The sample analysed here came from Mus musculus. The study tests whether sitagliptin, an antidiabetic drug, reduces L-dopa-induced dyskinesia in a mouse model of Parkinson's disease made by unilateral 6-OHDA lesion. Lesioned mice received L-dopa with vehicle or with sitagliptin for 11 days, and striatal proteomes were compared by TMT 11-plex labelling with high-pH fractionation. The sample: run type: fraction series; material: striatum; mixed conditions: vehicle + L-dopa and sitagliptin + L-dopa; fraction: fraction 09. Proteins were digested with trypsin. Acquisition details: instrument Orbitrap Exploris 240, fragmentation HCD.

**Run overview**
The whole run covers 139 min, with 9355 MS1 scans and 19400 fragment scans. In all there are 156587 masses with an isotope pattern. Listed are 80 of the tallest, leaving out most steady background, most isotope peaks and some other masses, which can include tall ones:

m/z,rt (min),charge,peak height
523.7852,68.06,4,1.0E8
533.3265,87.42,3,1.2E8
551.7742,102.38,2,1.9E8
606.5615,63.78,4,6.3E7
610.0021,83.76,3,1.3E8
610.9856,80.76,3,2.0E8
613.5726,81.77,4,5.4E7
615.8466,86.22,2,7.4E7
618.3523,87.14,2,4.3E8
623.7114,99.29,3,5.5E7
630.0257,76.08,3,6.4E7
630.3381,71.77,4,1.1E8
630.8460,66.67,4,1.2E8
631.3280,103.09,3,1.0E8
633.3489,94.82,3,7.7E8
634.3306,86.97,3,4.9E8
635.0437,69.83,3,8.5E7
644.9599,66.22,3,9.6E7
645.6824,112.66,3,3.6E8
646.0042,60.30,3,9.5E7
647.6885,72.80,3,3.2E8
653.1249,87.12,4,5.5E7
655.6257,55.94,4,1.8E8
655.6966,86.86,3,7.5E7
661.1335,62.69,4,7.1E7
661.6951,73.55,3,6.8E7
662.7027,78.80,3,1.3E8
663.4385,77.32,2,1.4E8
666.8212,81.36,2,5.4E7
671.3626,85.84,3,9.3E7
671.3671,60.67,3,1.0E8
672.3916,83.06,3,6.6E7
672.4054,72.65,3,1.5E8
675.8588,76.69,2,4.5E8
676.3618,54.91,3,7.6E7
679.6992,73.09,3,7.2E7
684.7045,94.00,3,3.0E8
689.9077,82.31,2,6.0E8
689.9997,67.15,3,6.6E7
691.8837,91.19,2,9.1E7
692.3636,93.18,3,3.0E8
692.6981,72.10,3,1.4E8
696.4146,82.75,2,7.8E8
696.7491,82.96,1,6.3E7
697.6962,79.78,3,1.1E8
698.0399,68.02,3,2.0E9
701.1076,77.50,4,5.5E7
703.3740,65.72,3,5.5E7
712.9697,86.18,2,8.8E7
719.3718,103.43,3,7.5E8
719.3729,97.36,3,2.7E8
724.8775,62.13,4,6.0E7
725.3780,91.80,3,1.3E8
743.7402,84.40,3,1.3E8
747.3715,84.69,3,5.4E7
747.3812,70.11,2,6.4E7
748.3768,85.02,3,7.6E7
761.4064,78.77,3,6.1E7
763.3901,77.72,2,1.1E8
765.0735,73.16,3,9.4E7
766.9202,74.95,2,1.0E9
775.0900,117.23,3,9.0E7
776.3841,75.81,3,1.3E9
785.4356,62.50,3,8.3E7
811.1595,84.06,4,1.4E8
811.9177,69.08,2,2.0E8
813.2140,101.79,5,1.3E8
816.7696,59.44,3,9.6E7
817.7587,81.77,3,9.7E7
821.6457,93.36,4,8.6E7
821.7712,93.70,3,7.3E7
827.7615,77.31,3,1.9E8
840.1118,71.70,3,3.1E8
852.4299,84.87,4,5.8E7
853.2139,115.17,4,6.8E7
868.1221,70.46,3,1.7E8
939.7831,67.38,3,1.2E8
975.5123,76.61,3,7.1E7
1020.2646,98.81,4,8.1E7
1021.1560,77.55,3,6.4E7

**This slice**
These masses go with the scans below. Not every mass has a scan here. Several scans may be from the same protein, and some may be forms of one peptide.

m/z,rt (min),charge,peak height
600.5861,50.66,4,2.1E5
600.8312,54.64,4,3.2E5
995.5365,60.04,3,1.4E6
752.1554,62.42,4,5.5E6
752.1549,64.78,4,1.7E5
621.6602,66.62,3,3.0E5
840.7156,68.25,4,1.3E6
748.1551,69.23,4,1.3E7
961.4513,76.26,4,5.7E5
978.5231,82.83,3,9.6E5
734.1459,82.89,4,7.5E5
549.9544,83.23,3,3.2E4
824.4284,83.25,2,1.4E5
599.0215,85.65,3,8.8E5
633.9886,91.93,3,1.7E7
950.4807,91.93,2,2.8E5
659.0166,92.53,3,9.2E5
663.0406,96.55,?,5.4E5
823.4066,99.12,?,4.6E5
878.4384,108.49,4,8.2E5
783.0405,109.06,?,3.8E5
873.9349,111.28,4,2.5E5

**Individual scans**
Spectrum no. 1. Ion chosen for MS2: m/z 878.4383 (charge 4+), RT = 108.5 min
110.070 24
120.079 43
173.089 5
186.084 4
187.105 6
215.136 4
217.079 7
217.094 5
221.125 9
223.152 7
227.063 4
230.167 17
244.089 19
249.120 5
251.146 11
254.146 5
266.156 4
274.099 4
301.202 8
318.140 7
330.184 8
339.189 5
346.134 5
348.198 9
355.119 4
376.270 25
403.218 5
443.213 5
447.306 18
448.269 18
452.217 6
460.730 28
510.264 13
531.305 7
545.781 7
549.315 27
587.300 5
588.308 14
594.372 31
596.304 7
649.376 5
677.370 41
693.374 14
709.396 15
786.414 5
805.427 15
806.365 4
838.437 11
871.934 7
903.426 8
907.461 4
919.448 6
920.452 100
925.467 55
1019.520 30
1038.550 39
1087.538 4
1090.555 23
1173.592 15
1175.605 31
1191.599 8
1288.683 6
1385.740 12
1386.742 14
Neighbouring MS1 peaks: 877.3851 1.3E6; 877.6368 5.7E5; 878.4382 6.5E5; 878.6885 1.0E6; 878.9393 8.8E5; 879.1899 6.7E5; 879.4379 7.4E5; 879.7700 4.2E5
Candidates:
- [TMT6plex]-AFTQQDVATFSELTGDANPLHLSEDFAK[TMT6plex], near certain, 99%
Source protein: Hydroxyacyl-thioester dehydratase type 2 (Rpp14, J3QMX0)
Fragment ions: 376.270 is y1 +K[TMT6plex], 447.306 is y2 +A, 594.372 is y3 +F, 709.396 is y4 +D, 838.437 is y5 +E, 925.467 is y6 +S, 1038.550 is y7 +L, 1175.605 is y8 +H, 588.308 is y8^2, 1288.683 is y9 +L, 1385.740 is y10 +P, 693.374 is y10^2, 871.934 is y14^2, 301.202 is b1 +[TMT6plex]-A, 448.269 is b2 +F, 549.315 is b3 +T, 677.370 is b4 +Q, 805.427 is b5 +Q, 920.452 is b6 +D, 1019.520 is b7 +V, 1090.555 is b8 +A, 1191.599 is b9 +T, 907.461 is y6-H2O, 531.305 is b3-H2O, 903.426 is b6-NH3, 1173.592 is b9-H2O, 649.376 is a4, 173.089 is internal AT, 186.084 is internal AN, 215.136 is internal LT, 217.079 is internal SE, 221.125 is internal FT-CO, 223.152 is internal LH-CO, 244.089 is internal QD, 249.120 is internal FT, 251.146 is internal LH, 274.099 is internal TGD, 348.198 is internal PLH, 110.070 is imm. H, 120.079 is imm. F, 230.167 is intact tag, 1386.742 is y10+i

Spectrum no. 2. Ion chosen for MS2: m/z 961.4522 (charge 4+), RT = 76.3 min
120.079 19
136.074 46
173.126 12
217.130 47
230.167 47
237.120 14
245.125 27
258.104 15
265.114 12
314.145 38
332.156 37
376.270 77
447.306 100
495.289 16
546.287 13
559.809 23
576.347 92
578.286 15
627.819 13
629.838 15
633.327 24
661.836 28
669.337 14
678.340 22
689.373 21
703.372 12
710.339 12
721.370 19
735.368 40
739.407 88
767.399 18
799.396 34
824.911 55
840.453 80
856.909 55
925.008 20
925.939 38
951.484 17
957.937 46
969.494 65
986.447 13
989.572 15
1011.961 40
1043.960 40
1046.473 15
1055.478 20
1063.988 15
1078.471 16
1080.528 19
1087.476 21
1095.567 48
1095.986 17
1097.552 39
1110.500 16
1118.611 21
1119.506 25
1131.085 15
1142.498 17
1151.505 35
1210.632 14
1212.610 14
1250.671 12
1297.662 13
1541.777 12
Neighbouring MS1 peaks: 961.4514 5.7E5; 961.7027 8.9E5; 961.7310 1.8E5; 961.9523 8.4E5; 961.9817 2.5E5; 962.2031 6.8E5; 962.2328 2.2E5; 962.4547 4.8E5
Candidates:
- [TMT6plex]-C[Carbamidomethyl]K[TMT6plex]LEEM[Oxidation]GFQDSDGDSQPFSLQETYEAK[TMT6plex], near certain, 99%
Source protein: Septin-8 (Septin8, Q8CHH9)
Fragment ions: 376.270 is y1 +K[TMT6plex], 447.306 is y2 +A, 576.347 is y3 +E, 739.407 is y4 +Y, 840.453 is y5 +T, 969.494 is y6 +E, 1097.552 is y7 +Q, 1210.632 is y8 +L, 1297.662 is y9 +S, 1541.777 is y11 +PF, 989.572 is b4, 495.289 is b4^2, 1118.611 is b5 +E, 559.809 is b5^2, 633.327 is b6^2 +M[Oxidation], 661.836 is b7^2 +G, 735.368 is b8^2 +F, 799.396 is b9^2 +Q, 856.909 is b10^2 +D, 957.937 is b12^2 +SD, 986.447 is b13^2 +G, 1043.960 is b14^2 +D, 1087.476 is b15^2 +S, 1151.505 is b16^2 +Q, 951.484 is y6-H2O, 1080.528 is y7-NH3, 1078.471 is b15-H2O^2, 1142.498 is b16-H2O^2, 217.130 is internal PF-CO, 237.120 is internal TY-CO, 245.125 is internal PF, 258.104 is internal QE, 265.114 is internal TY, 314.145 is internal PFS-H2O, 332.156 is internal PFS, 120.079 is imm. F, 136.074 is imm. Y, 230.167 is intact tag

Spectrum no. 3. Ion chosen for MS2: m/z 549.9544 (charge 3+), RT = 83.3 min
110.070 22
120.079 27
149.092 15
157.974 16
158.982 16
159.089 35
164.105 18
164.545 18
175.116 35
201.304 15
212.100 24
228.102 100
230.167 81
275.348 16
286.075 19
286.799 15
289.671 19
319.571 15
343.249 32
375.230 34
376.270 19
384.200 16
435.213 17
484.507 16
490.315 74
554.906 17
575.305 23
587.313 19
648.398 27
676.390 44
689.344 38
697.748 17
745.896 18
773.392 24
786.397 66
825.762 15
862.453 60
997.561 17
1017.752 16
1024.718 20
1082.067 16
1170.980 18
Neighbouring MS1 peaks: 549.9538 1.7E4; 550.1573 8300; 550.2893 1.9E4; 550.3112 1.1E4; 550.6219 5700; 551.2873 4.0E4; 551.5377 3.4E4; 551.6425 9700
Candidates:
- [TMT6plex]-IFWADPNAESIR, near certain, 99%
Source protein: Predicted gene, 19410 (Gm19410, A0A140LJC7)
Fragment ions: 175.116 is y1 +R, 375.230 is y3 +SI, 575.305 is y5 +AE, 689.344 is y6 +N, 786.397 is y7 +P, 343.249 is b1 +[TMT6plex]-I, 490.315 is b2 +F, 676.390 is b3 +W, 862.453 is b5 +AD, 648.398 is a3, 212.100 is internal PN, 120.079 is imm. F, 159.089 is imm. W, 230.167 is intact tag

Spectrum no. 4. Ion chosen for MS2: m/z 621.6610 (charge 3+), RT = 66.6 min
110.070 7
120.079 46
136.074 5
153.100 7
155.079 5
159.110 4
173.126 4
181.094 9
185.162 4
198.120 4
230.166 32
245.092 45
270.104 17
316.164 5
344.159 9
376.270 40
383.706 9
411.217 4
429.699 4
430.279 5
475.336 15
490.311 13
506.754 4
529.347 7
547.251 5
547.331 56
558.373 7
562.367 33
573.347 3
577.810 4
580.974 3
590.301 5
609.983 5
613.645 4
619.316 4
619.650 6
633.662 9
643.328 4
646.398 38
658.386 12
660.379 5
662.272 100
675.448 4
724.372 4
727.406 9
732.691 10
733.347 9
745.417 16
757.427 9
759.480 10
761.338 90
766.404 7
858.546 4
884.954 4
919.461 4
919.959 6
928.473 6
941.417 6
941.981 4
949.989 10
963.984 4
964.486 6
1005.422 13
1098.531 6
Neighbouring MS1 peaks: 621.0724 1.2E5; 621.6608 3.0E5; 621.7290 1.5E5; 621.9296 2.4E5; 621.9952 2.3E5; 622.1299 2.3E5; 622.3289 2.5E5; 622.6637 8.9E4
Candidates:
- [TMT6plex]-DSDDVPM[Oxidation]VLVGNK[TMT6plex], near certain, 99%
Source protein: GTPase HRas (Hras, Q61411) (or a close relative)
Fragment ions: 376.270 is y1 +K[TMT6plex], 490.311 is y2 +N, 547.331 is y3 +G, 646.398 is y4 +V, 759.480 is y5 +L, 858.546 is y6 +V, 547.251 is b3 +[TMT6plex]-DSD, 662.272 is b4 +D, 761.338 is b5 +V, 1005.422 is b7 +PM[Oxidation], 733.347 is a5, 245.092 is internal PM[Oxidation], 344.159 is internal VPM[Oxidation], 230.166 is intact tag

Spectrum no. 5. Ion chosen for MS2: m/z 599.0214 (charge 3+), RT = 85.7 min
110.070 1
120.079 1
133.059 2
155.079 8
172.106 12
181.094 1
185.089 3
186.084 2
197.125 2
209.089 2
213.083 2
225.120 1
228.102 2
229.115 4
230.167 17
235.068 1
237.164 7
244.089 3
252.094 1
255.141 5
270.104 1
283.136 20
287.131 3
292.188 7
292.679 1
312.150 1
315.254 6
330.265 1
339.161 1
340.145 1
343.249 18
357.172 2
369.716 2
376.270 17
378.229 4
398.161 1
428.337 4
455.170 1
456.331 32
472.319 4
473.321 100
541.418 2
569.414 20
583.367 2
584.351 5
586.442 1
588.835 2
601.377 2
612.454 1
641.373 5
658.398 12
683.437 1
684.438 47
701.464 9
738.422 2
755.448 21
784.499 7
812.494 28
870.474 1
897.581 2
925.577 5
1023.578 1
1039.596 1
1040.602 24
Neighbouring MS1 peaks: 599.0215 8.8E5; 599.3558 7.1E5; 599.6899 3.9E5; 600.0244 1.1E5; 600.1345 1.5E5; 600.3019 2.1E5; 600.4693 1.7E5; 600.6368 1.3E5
Candidates:
- [TMT6plex]-LILDQLDPGQPK[TMT6plex], near certain, 99%
Source protein: Protein broad-minded (Tbc1d32, Q3URV1)
Fragment ions: 376.270 is y1 +K[TMT6plex], 473.321 is y2 +P, 237.164 is y2^2, 601.377 is y3 +Q, 658.398 is y4 +G, 755.448 is y5 +P, 378.229 is y5^2, 870.474 is y6 +D, 343.249 is b1 +[TMT6plex]-L, 456.331 is b2 +I, 569.414 is b3 +L, 684.438 is b4 +D, 812.494 is b5 +Q, 925.577 is b6 +L, 1040.602 is b7 +D, 583.367 is y3-H2O, 584.351 is y3-NH3, 292.679 is y3-NH3^2, 641.373 is y4-NH3, 738.422 is y5-NH3, 369.716 is y5-NH3^2, 1023.578 is b7-NH3, 315.254 is a1, 428.337 is a2, 541.418 is a3, 784.499 is a5, 897.581 is a6, 155.079 is internal PG, 185.089 is internal DP-CO, 186.084 is internal GQ, 213.083 is internal DP, 229.115 is internal LD, 244.089 is internal DQ, 270.104 is internal DPG, 283.136 is internal PGQ, 357.172 is internal LDQ, 398.161 is internal DPGQ, 230.167 is intact tag

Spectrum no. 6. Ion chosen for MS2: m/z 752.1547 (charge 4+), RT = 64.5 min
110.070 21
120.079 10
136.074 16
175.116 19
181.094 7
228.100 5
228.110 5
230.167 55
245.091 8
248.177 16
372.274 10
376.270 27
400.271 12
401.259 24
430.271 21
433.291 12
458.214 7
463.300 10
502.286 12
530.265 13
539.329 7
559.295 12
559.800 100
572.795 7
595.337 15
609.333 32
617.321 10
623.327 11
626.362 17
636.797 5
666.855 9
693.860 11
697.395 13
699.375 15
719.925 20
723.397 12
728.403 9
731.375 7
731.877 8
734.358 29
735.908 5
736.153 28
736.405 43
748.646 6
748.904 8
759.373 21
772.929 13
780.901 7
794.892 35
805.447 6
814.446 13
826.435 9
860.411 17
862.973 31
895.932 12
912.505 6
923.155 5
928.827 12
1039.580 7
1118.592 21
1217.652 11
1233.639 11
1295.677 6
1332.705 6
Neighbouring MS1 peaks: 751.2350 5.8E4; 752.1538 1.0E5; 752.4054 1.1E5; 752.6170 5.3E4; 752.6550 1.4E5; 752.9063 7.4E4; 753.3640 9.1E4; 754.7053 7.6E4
Candidates:
- [TMT6plex]-VK[TMT6plex]DSDDVPM[Oxidation]VLVGNK[TMT6plex]C[Carbamidomethyl]DLAAR, near certain, 99%
Source protein: GTPase HRas (Hras, Q61411)
Fragment ions: 175.116 is y1 +R, 430.271 is y4 +LAA, 1233.639 is y9, 617.321 is y9^2, 1332.705 is y10 +V, 666.855 is y10^2, 723.397 is y11^2 +L, 772.929 is y12^2 +V, 401.259 is b3^2 +[TMT6plex]-VK[TMT6plex]D, 502.286 is b5^2 +SD, 1118.592 is b6 +D, 559.800 is b6^2, 1217.652 is b7 +V, 609.333 is b7^2, 731.375 is b9^2 +PM[Oxidation], 736.153 is prec-CH4SO^4, 230.167 is intact tag, 731.877 is b9^2+i, 736.405 is prec-CH4SO^4+i

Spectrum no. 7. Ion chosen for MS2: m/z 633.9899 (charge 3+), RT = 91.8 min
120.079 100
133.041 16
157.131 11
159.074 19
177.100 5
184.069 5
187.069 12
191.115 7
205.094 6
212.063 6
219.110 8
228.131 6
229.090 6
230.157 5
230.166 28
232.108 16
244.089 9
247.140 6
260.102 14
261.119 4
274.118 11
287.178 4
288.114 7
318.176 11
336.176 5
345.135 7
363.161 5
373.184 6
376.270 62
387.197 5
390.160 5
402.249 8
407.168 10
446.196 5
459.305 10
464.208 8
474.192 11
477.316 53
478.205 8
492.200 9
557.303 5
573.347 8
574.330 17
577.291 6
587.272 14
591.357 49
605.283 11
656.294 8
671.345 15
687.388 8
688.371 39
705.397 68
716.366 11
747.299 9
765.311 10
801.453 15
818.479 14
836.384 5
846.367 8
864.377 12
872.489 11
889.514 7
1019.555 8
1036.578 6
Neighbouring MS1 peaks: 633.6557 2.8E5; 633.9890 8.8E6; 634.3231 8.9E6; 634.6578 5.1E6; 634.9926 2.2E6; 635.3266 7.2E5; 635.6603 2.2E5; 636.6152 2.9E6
Candidates:
- TGEGFLC[Carbamidomethyl]VFAINNTK[TMT6plex], near certain, 99%
Source protein: GTPase HRas (Hras, Q61411) (or a close relative)
Fragment ions: 376.270 is y1 +K[TMT6plex], 477.316 is y2 +T, 591.357 is y3 +N, 705.397 is y4 +N, 818.479 is y5 +I, 889.514 is y6 +A, 1036.578 is y7 +F, 159.074 is b2 +TG, 288.114 is b3 +E, 345.135 is b4 +G, 492.200 is b5 +F, 605.283 is b6 +L, 765.311 is b7 +C[Carbamidomethyl], 864.377 is b8 +V, 459.305 is y2-H2O, 230.157 is y2-H2O^2, 573.347 is y3-H2O, 574.330 is y3-NH3, 287.178 is y3-H2O^2, 687.388 is y4-H2O, 688.371 is y4-NH3, 801.453 is y5-NH3, 872.489 is y6-NH3, 1019.555 is y7-NH3, 474.192 is b5-H2O, 587.272 is b6-H2O, 747.299 is b7-H2O, 846.367 is b8-H2O, 464.208 is a5, 577.291 is a6, 836.384 is a8, 177.100 is internal GF-CO, 187.069 is internal GE, 191.115 is internal FA-CO, 205.094 is internal GF, 219.110 is internal FA, 228.131 is internal IN, 229.090 is internal NN, 232.108 is internal C[Carbamidomethyl]V-CO, 244.089 is internal GEG, 247.140 is internal VF, 260.102 is internal C[Carbamidomethyl]V, 274.118 is internal LC[Carbamidomethyl], 318.176 is internal GFL, 373.184 is internal LC[Carbamidomethyl]V, 407.168 is internal C[Carbamidomethyl]VF, 478.205 is internal GFLC[Carbamidomethyl], 120.079 is imm. F, 133.041 is imm. C(cam), 230.166 is intact tag

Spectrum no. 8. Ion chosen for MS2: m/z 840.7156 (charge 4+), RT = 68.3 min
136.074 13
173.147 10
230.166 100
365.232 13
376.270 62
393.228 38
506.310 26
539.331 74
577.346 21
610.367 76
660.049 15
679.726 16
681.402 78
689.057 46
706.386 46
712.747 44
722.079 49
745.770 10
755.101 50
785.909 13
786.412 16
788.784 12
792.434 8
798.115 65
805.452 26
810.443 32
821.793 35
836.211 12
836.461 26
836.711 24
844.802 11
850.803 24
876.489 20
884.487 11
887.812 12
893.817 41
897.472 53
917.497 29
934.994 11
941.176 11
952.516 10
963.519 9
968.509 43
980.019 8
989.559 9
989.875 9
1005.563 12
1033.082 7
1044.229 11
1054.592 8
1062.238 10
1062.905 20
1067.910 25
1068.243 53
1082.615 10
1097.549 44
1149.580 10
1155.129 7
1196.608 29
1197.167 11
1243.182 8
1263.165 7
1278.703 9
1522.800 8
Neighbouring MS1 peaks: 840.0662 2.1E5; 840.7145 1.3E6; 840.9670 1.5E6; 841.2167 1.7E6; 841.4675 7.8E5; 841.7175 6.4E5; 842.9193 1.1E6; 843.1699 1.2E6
Candidates:
- [TMT6plex]-YLAEVASGEK[TMT6plex]K[TMT6plex]NSVVEASEAAYK[TMT6plex], near certain, 99%
Source protein: 14-3-3 protein eta (Ywhah, P68510)
Fragment ions: 376.270 is y1 +K[TMT6plex], 539.331 is y2 +Y, 610.367 is y3 +A, 681.402 is y4 +A, 810.443 is y5 +E, 897.472 is y6 +S, 968.509 is y7 +A, 1097.549 is y8 +E, 1196.608 is y9 +V, 989.875 is y22^3, 393.228 is b1 +[TMT6plex]-Y, 506.310 is b2 +L, 577.346 is b3 +A, 706.386 is b4 +E, 805.452 is b5 +V, 876.489 is b6 +A, 963.519 is b7 +S, 1149.580 is b9 +GE, 989.559 is b12^2 +K[TMT6plex]K[TMT6plex]N, 660.049 is b12^3, 1033.082 is b13^2 +S, 689.057 is b13^3, 1082.615 is b14^2 +V, 722.079 is b14^3, 755.101 is b15^3 +V, 798.115 is b16^3 +E, 821.793 is b17^3 +A, 850.803 is b18^3 +S, 893.817 is b19^3 +E, 917.497 is b20^3 +A, 941.176 is b21^3 +A, 792.434 is y5-H2O, 365.232 is a1, 836.211 is prec-H2O^4, 836.461 is prec-NH3^4, 136.074 is imm. Y, 230.166 is intact tag, 836.711 is prec-NH3^4+i

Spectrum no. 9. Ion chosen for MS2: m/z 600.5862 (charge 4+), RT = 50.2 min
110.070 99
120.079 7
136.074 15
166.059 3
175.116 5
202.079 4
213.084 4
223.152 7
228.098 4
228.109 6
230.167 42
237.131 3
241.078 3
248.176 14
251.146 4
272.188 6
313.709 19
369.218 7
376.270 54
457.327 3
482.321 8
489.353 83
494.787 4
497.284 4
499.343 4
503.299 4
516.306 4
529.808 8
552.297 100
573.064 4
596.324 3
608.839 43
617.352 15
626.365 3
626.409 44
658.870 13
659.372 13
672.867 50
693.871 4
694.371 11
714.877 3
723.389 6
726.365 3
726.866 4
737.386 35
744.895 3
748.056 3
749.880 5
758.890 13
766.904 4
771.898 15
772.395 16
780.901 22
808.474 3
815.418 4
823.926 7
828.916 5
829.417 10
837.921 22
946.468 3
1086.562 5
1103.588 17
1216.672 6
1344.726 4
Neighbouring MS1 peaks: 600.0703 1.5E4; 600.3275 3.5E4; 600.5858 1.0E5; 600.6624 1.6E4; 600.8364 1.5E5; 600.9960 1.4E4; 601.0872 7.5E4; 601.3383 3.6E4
Candidates:
- [TMT6plex]-LRPQTYDLQESNVHLK[TMT6plex], near certain, 99%
Source protein: Septin-8 (Septin8, Q8CHH9)
Fragment ions: 376.270 is y1 +K[TMT6plex], 489.353 is y2 +L, 626.409 is y3 +H, 313.709 is y3^2, 499.343 is b2 +[TMT6plex]-LR, 494.787 is b6^2, 1103.588 is b7 +D, 552.297 is b7^2, 1216.672 is b8 +L, 608.839 is b8^2, 1344.726 is b9 +Q, 672.867 is b9^2, 737.386 is b10^2 +E, 780.901 is b11^2 +S, 837.921 is b12^2 +N, 482.321 is b2-NH3, 808.474 is b5-NH3, 1086.562 is b7-NH3, 771.898 is b11-H2O^2, 772.395 is b11-NH3^2, 828.916 is b12-H2O^2, 829.417 is b12-NH3^2, 596.324 is prec-NH3^4, 202.079 is internal SN, 223.152 is internal HL-CO, 237.131 is internal VH, 251.146 is internal HL, 110.070 is imm. H, 136.074 is imm. Y, 230.167 is intact tag

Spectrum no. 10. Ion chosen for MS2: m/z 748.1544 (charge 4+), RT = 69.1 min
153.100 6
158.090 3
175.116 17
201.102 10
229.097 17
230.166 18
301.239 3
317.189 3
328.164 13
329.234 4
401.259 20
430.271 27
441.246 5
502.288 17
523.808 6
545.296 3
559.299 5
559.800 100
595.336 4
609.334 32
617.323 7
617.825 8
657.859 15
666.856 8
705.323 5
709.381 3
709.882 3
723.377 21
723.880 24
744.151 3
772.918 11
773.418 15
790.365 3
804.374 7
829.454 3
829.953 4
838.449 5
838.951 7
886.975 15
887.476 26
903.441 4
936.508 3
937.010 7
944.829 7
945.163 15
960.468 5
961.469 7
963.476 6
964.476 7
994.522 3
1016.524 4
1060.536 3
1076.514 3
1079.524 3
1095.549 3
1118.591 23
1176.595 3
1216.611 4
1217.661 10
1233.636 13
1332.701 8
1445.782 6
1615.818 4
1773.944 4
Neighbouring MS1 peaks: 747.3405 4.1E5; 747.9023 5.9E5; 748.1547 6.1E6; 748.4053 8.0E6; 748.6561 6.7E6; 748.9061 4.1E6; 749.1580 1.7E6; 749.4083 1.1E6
Relative to scan 6, this peptide measures about 16.00 Da lighter. Recurring here: scan 6's b7, b7^2, y1, y4, y9, y9^2, y10 and y10^2. Shifted by that mass, divided by the ion's charge: scan 6's b9^2 to 723.377.
Candidates:
- [TMT6plex]-VK[TMT6plex]DSDDVPMVLVGNK[TMT6plex]C[Carbamidomethyl]DLAAR, near certain, 99%
Source protein: GTPase HRas (Hras, Q61411)
Fragment ions: 175.116 is y1 +R, 317.189 is y3 +AA, 430.271 is y4 +L, 545.296 is y5 +D, 705.323 is y6 +C[Carbamidomethyl], 1233.636 is y9 +GNK[TMT6plex], 617.323 is y9^2, 1332.701 is y10 +V, 666.856 is y10^2, 1445.782 is y11 +L, 838.449 is y13^2 +MV, 559.299 is y13^3, 886.975 is y14^2 +P, 936.508 is y15^2 +V, 329.234 is b1 +[TMT6plex]-V, 401.259 is b3^2 +K[TMT6plex]D, 502.288 is b5^2 +SD, 1118.591 is b6 +D, 559.800 is b6^2, 1217.661 is b7 +V, 609.334 is b7^2, 657.859 is b8^2 +P, 723.377 is b9^2 +M, 772.918 is b10^2 +V, 829.454 is b11^2 +L, 158.090 is y1-NH3, 1216.611 is y9-NH3, 301.239 is a1, 201.102 is internal PM-CO, 229.097 is internal PM, 328.164 is internal VPM, 441.246 is internal PMVL, 230.166 is intact tag, 617.825 is y9^2+i, 723.880 is b9^2+i, 773.418 is b10^2+i, 829.953 is b11^2+i, 838.951 is y13^2+i, 887.476 is y14^2+i

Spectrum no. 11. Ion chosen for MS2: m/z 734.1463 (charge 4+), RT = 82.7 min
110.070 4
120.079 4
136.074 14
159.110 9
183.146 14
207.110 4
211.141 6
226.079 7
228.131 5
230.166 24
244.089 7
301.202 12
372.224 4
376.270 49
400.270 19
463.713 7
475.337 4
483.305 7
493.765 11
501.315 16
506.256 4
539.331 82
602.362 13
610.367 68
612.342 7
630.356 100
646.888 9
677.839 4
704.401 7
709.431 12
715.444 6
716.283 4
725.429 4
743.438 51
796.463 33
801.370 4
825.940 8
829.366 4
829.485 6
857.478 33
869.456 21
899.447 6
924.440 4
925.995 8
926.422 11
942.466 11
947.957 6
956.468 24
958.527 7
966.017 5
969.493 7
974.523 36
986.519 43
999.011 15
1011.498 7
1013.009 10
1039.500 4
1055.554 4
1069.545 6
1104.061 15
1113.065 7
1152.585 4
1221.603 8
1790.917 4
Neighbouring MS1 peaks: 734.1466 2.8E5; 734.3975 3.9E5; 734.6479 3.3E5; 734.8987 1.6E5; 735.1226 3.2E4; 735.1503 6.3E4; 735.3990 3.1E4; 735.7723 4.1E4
Candidates:
- [TMT6plex]-AVTELNEPLSNEDRNLLSVAYK[TMT6plex], near certain, 99%
Source protein: 14-3-3 protein eta (Ywhah, P68510)
Fragment ions: 376.270 is y1 +K[TMT6plex], 539.331 is y2 +Y, 610.367 is y3 +A, 709.431 is y4 +V, 796.463 is y5 +S, 646.888 is y9^2, 704.401 is y10^2 +D, 825.940 is y12^2 +NE, 869.456 is y13^2 +S, 925.995 is y14^2 +L, 974.523 is y15^2 +P, 301.202 is b1 +[TMT6plex]-A, 400.270 is b2 +V, 501.315 is b3 +T, 630.356 is b4 +E, 743.438 is b5 +L, 857.478 is b6 +N, 986.519 is b7 +E, 899.447 is b14^2, 956.468 is b15^2 +N, 1013.009 is b16^2 +L, 1069.545 is b17^2 +L, 1113.065 is b18^2 +S, 966.017 is y15-NH3^2, 483.305 is b3-H2O, 612.342 is b4-H2O, 725.429 is b5-H2O, 969.493 is b7-NH3, 947.957 is b15-NH3^2, 1104.061 is b18-H2O^2, 602.362 is a4, 715.444 is a5, 829.485 is a6, 958.527 is a7, 183.146 is internal PL-CO, 211.141 is internal PL, 226.079 is internal NE-H2O, 228.131 is internal LN, 244.089 is internal NE, 136.074 is imm. Y, 230.166 is intact tag

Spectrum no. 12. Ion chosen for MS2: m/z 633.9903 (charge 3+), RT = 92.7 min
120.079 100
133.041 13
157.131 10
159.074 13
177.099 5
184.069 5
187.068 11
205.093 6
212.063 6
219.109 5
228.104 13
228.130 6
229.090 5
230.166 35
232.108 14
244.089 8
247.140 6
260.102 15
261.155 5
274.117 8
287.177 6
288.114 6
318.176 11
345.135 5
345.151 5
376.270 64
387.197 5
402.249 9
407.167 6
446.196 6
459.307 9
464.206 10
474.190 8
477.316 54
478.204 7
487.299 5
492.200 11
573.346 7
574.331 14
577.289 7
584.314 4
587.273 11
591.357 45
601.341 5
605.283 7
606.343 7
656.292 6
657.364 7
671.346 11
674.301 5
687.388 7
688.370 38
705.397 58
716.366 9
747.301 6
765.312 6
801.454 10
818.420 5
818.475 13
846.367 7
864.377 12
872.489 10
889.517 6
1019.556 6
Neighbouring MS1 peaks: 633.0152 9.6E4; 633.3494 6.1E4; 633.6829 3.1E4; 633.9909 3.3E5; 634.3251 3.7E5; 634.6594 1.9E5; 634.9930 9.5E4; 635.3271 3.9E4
The same precursor as scan 7. Recurring here: that scan's b7, b8, y1, y2, y3, y4, y5 and y6.
Candidates:
- TGEGFLC[Carbamidomethyl]VFAINNTK[TMT6plex], near certain, 99%
Source protein: GTPase HRas (Hras, Q61411) (or a close relative)
Fragment ions: 376.270 is y1 +K[TMT6plex], 477.316 is y2 +T, 591.357 is y3 +N, 705.397 is y4 +N, 818.475 is y5 +I, 889.517 is y6 +A, 159.074 is b2 +TG, 288.114 is b3 +E, 345.135 is b4 +G, 492.200 is b5 +F, 605.283 is b6 +L, 765.312 is b7 +C[Carbamidomethyl], 864.377 is b8 +V, 459.307 is y2-H2O, 573.346 is y3-H2O, 574.331 is y3-NH3, 287.177 is y3-H2O^2, 687.388 is y4-H2O, 688.370 is y4-NH3, 801.454 is y5-NH3, 872.489 is y6-NH3, 1019.556 is y7-NH3, 474.190 is b5-H2O, 587.273 is b6-H2O, 747.301 is b7-H2O, 846.367 is b8-H2O, 464.206 is a5, 577.289 is a6, 177.099 is internal GF-CO, 187.068 is internal GE, 205.093 is internal GF, 219.109 is internal FA, 228.130 is internal IN, 229.090 is internal NN, 232.108 is internal C[Carbamidomethyl]V-CO, 244.089 is internal GEG, 247.140 is internal VF, 260.102 is internal C[Carbamidomethyl]V, 261.155 is internal FL, 274.117 is internal LC[Carbamidomethyl], 318.176 is internal GFL, 407.167 is internal C[Carbamidomethyl]VF, 478.204 is internal GFLC[Carbamidomethyl], 120.079 is imm. F, 133.041 is imm. C(cam), 230.166 is intact tag

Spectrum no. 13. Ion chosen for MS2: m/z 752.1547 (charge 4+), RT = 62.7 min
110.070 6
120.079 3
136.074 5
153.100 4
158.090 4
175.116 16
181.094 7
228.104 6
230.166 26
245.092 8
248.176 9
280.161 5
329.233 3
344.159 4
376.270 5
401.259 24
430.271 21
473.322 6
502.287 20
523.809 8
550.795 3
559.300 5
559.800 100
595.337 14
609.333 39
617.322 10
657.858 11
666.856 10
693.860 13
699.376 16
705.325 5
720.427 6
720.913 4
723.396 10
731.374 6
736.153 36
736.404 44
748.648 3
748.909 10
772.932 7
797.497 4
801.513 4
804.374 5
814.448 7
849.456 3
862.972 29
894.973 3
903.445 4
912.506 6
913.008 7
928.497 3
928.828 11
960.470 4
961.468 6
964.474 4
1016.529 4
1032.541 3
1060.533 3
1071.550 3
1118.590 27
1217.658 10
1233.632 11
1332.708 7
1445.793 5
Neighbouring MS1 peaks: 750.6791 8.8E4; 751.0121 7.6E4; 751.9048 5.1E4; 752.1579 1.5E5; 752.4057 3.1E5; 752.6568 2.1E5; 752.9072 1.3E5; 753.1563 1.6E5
Same precursor as scan 6, but 2 min earlier. Shared peaks include that scan's y1, y4, y9, y9^2, y10, y10^2, y11^2 and y12^2.
Candidates:
- [TMT6plex]-VK[TMT6plex]DSDDVPM[Oxidation]VLVGNK[TMT6plex]C[Carbamidomethyl]DLAAR, near certain, 99%
Source protein: GTPase HRas (Hras, Q61411)
Fragment ions: 175.116 is y1 +R, 430.271 is y4 +LAA, 705.325 is y6 +C[Carbamidomethyl]D, 1233.632 is y9 +GNK[TMT6plex], 617.322 is y9^2, 1332.708 is y10 +V, 666.856 is y10^2, 1445.793 is y11 +L, 723.396 is y11^2, 772.932 is y12^2 +V, 894.973 is y14^2 +PM[Oxidation], 329.233 is b1 +[TMT6plex]-V, 801.513 is b3 +K[TMT6plex]D, 401.259 is b3^2, 502.287 is b5^2 +SD, 1118.590 is b6 +D, 559.800 is b6^2, 1217.658 is b7 +V, 609.333 is b7^2, 657.858 is b8^2 +P, 731.374 is b9^2 +M[Oxidation], 158.090 is y1-NH3, 344.159 is y6-H2O^2, 862.972 is y14-CH4SO^2, 550.795 is b6-H2O^2, 736.153 is prec-CH4SO^4, 245.092 is internal PM[Oxidation], 230.166 is intact tag, 736.404 is prec-CH4SO^4+i

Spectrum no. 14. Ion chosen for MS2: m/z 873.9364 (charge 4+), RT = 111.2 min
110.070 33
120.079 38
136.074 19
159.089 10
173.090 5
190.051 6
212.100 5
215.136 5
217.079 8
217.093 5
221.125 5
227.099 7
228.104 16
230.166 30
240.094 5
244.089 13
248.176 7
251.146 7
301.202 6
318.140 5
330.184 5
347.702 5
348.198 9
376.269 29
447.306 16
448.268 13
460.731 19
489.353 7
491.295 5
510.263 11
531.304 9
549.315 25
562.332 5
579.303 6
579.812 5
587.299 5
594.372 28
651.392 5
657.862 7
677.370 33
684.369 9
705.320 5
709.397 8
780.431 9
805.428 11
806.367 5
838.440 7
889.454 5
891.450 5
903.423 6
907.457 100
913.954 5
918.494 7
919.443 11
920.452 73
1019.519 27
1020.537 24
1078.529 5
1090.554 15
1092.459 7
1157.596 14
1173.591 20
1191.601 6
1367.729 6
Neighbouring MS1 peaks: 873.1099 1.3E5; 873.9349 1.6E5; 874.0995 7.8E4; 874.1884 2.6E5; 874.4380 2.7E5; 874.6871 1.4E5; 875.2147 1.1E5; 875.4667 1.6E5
Relative to scan 1, the neutral mass is about 18.01 Da lighter. The peaks in common include scan 1's b7, b8, b9, y1, y2, y3, y4 and y5. Shifted by that mass, divided by the ion's charge: scan 1's y6 to 907.457, y7 to 1020.537, y8 to 1157.596, y8^2 to 579.303, y10 to 1367.729.
Candidates:
- [TMT6plex]-AFTQQDVATFSELTGDANPLHLS[Dehydrated]EDFAK[TMT6plex], very likely, 85%
Source protein: Hydroxyacyl-thioester dehydratase type 2 (Rpp14, J3QMX0)
Fragment ions: 376.269 is y1 +K[TMT6plex], 447.306 is y2 +A, 594.372 is y3 +F, 709.397 is y4 +D, 838.440 is y5 +E, 907.457 is y6 +S[Dehydrated], 1020.537 is y7 +L, 1157.596 is y8 +H, 579.303 is y8^2, 1367.729 is y10 +PL, 684.369 is y10^2, 301.202 is b1 +[TMT6plex]-A, 448.268 is b2 +F, 549.315 is b3 +T, 677.370 is b4 +Q, 805.428 is b5 +Q, 920.452 is b6 +D, 1019.519 is b7 +V, 1090.554 is b8 +A, 1191.601 is b9 +T, 889.454 is y6-H2O, 531.304 is b3-H2O, 903.423 is b6-NH3, 1173.591 is b9-H2O, 173.090 is internal AT, 212.100 is internal NP, 215.136 is internal LT, 217.079 is internal SE, 244.089 is internal QD, 251.146 is internal LH, 348.198 is internal PLH, 110.070 is imm. H, 120.079 is imm. F, 230.166 is intact tag

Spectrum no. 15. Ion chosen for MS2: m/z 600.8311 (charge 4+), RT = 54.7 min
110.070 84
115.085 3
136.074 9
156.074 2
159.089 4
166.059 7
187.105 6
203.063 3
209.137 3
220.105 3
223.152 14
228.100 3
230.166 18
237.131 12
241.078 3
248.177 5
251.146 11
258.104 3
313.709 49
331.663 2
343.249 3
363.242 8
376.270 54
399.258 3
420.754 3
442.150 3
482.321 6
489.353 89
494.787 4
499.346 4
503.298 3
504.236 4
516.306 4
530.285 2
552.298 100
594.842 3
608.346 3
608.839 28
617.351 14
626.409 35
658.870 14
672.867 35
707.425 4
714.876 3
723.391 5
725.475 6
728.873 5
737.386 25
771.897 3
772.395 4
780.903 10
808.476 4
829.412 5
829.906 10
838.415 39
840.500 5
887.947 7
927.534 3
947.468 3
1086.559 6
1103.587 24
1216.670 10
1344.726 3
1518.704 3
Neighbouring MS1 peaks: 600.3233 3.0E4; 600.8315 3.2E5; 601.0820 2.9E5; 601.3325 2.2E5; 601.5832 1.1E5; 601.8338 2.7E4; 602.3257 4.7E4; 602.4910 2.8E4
Against scan 9, the neutral mass is about 0.98 Da heavier. The peaks in common include scan 9's b9, b9^2, b10^2, b11^2, y1, y2, y3 and y3^2. Moved by the same mass, divided by the ion's charge: scan 9's b12^2 to 838.415.
Candidates:
- [TMT6plex]-LRPQTYDLQESN[Deamidated]VHLK[TMT6plex], near certain, 99%
Source protein: Septin-8 (Septin8, Q8CHH9)
Fragment ions: 376.270 is y1 +K[TMT6plex], 489.353 is y2 +L, 626.409 is y3 +H, 313.709 is y3^2, 725.475 is y4 +V, 363.242 is y4^2, 840.500 is y5 +N[Deamidated], 420.754 is y5^2, 927.534 is y6 +S, 343.249 is b1 +[TMT6plex]-L, 499.346 is b2 +R, 494.787 is b6^2, 1103.587 is b7 +D, 552.298 is b7^2, 1216.670 is b8 +L, 608.839 is b8^2, 1344.726 is b9 +Q, 672.867 is b9^2, 737.386 is b10^2 +E, 780.903 is b11^2 +S, 838.415 is b12^2 +N[Deamidated], 887.947 is b13^2 +V, 482.321 is b2-NH3, 707.425 is b4-NH3, 808.476 is b5-NH3, 1086.559 is b7-NH3, 728.873 is b10-NH3^2, 771.897 is b11-H2O^2, 772.395 is b11-NH3^2, 829.412 is b12-H2O^2, 829.906 is b12-NH3^2, 947.468 is b14-H2O^2, 203.063 is internal SN[Deamidated], 209.137 is internal VH-CO, 223.152 is internal HL-CO, 237.131 is internal VH, 251.146 is internal HL, 258.104 is internal QE, 110.070 is imm. H, 136.074 is imm. Y, 230.166 is intact tag

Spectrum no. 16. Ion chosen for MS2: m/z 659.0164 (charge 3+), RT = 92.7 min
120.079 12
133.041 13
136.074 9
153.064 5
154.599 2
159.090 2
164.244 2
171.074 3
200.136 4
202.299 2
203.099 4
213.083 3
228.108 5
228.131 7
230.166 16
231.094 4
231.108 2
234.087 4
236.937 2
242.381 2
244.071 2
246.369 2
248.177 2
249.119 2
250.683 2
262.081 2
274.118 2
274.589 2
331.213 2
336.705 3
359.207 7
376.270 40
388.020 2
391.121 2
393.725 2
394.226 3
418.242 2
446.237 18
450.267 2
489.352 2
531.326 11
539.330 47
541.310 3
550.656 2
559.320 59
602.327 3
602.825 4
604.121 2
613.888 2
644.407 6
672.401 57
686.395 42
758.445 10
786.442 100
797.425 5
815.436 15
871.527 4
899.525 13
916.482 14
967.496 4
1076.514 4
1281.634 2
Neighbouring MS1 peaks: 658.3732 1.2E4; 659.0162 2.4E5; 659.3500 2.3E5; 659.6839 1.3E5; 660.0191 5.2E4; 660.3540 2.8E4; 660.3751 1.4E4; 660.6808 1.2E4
Candidates:
- [TMT6plex]-ESLLNIC[Carbamidomethyl]TEFYK[TMT6plex], near certain, 99%
Source protein: Protein unc-80 homolog (Unc80, Q8BLN6)
Fragment ions: 376.270 is y1 +K[TMT6plex], 539.330 is y2 +Y, 686.395 is y3 +F, 815.436 is y4 +E, 916.482 is y5 +T, 1076.514 is y6 +C[Carbamidomethyl], 359.207 is b1 +[TMT6plex]-E, 446.237 is b2 +S, 559.320 is b3 +L, 672.401 is b4 +L, 786.442 is b5 +N, 899.525 is b6 +I, 797.425 is y4-H2O, 541.310 is b3-H2O, 331.213 is a1, 418.242 is a2, 531.326 is a3, 644.407 is a4, 758.445 is a5, 871.527 is a6, 200.136 is internal LN-CO, 203.099 is internal TE-CO, 213.083 is internal TE-H2O, 228.131 is internal LN, 231.094 is internal TE, 234.087 is internal C[Carbamidomethyl]T-CO, 244.071 is internal C[Carbamidomethyl]T-H2O, 262.081 is internal C[Carbamidomethyl]T, 274.118 is internal IC[Carbamidomethyl], 391.121 is internal C[Carbamidomethyl]TE, 120.079 is imm. F, 133.041 is imm. C(cam), 136.074 is imm. Y, 230.166 is intact tag

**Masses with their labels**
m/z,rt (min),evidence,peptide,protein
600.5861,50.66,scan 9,[TMT6plex]-LRPQTYDLQESNVHLK[TMT6plex],Septin8
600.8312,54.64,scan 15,[TMT6plex]-LRPQTYDLQESN[Deamidated]VHLK[TMT6plex],Septin8
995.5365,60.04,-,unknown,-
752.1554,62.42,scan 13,[TMT6plex]-VK[TMT6plex]DSDDVPM[Oxidation]VLVGNK[TMT6plex]C[Carbamidomethyl]DLAAR,Hras
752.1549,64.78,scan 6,[TMT6plex]-VK[TMT6plex]DSDDVPM[Oxidation]VLVGNK[TMT6plex]C[Carbamidomethyl]DLAAR,Hras
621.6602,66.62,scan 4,[TMT6plex]-DSDDVPM[Oxidation]VLVGNK[TMT6plex],Hras (or a close relative)
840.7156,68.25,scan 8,[TMT6plex]-YLAEVASGEK[TMT6plex]K[TMT6plex]NSVVEASEAAYK[TMT6plex],Ywhah
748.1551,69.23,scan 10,[TMT6plex]-VK[TMT6plex]DSDDVPMVLVGNK[TMT6plex]C[Carbamidomethyl]DLAAR,Hras
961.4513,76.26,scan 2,[TMT6plex]-C[Carbamidomethyl]K[TMT6plex]LEEM[Oxidation]GFQDSDGDSQPFSLQETYEAK[TMT6plex],Septin8
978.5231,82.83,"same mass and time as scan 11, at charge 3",[TMT6plex]-AVTELNEPLSNEDRNLLSVAYK[TMT6plex],Ywhah
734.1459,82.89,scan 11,[TMT6plex]-AVTELNEPLSNEDRNLLSVAYK[TMT6plex],Ywhah
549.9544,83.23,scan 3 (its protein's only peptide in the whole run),[TMT6plex]-IFWADPNAESIR,"Predicted gene, 19410 (A0A140LJC7) (rests on one peptide)"
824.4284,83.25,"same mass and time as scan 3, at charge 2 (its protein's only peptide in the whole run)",[TMT6plex]-IFWADPNAESIR,"Predicted gene, 19410 (A0A140LJC7) (rests on one peptide)"
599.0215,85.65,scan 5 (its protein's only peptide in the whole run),[TMT6plex]-LILDQLDPGQPK[TMT6plex],Tbc1d32 (rests on one peptide)
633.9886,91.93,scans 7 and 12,TGEGFLC[Carbamidomethyl]VFAINNTK[TMT6plex],Hras (or a close relative)
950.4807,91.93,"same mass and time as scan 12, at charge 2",TGEGFLC[Carbamidomethyl]VFAINNTK[TMT6plex],Hras (or a close relative)
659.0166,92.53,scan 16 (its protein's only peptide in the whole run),[TMT6plex]-ESLLNIC[Carbamidomethyl]TEFYK[TMT6plex],Unc80 (rests on one peptide)
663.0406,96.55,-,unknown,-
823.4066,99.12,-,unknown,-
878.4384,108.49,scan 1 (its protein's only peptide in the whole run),[TMT6plex]-AFTQQDVATFSELTGDANPLHLSEDFAK[TMT6plex],Rpp14 (rests on one peptide)
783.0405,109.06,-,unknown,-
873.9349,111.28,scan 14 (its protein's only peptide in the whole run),[TMT6plex]-AFTQQDVATFSELTGDANPLHLS[Dehydrated]EDFAK[TMT6plex],Rpp14 (rests on one peptide)

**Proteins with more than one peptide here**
- Scans 2, 9 and 15: 2 peptides of Septin-8 (Septin8, Q8CHH9). These scans cover residues 83-98 and 303-329 of its 429 residues.
- Scans 4, 6, 7, 10, 12 and 13: 3 peptides of GTPase HRas (Hras, Q61411). These scans cover residues 74-88 and 103-123 of its 189 residues. 2 of the peptides could also come from a close relative.
- Scans 8 and 11: 2 peptides of 14-3-3 protein eta (Ywhah, P68510). These scans cover residues 29-50 and 133-155 of its 246 residues.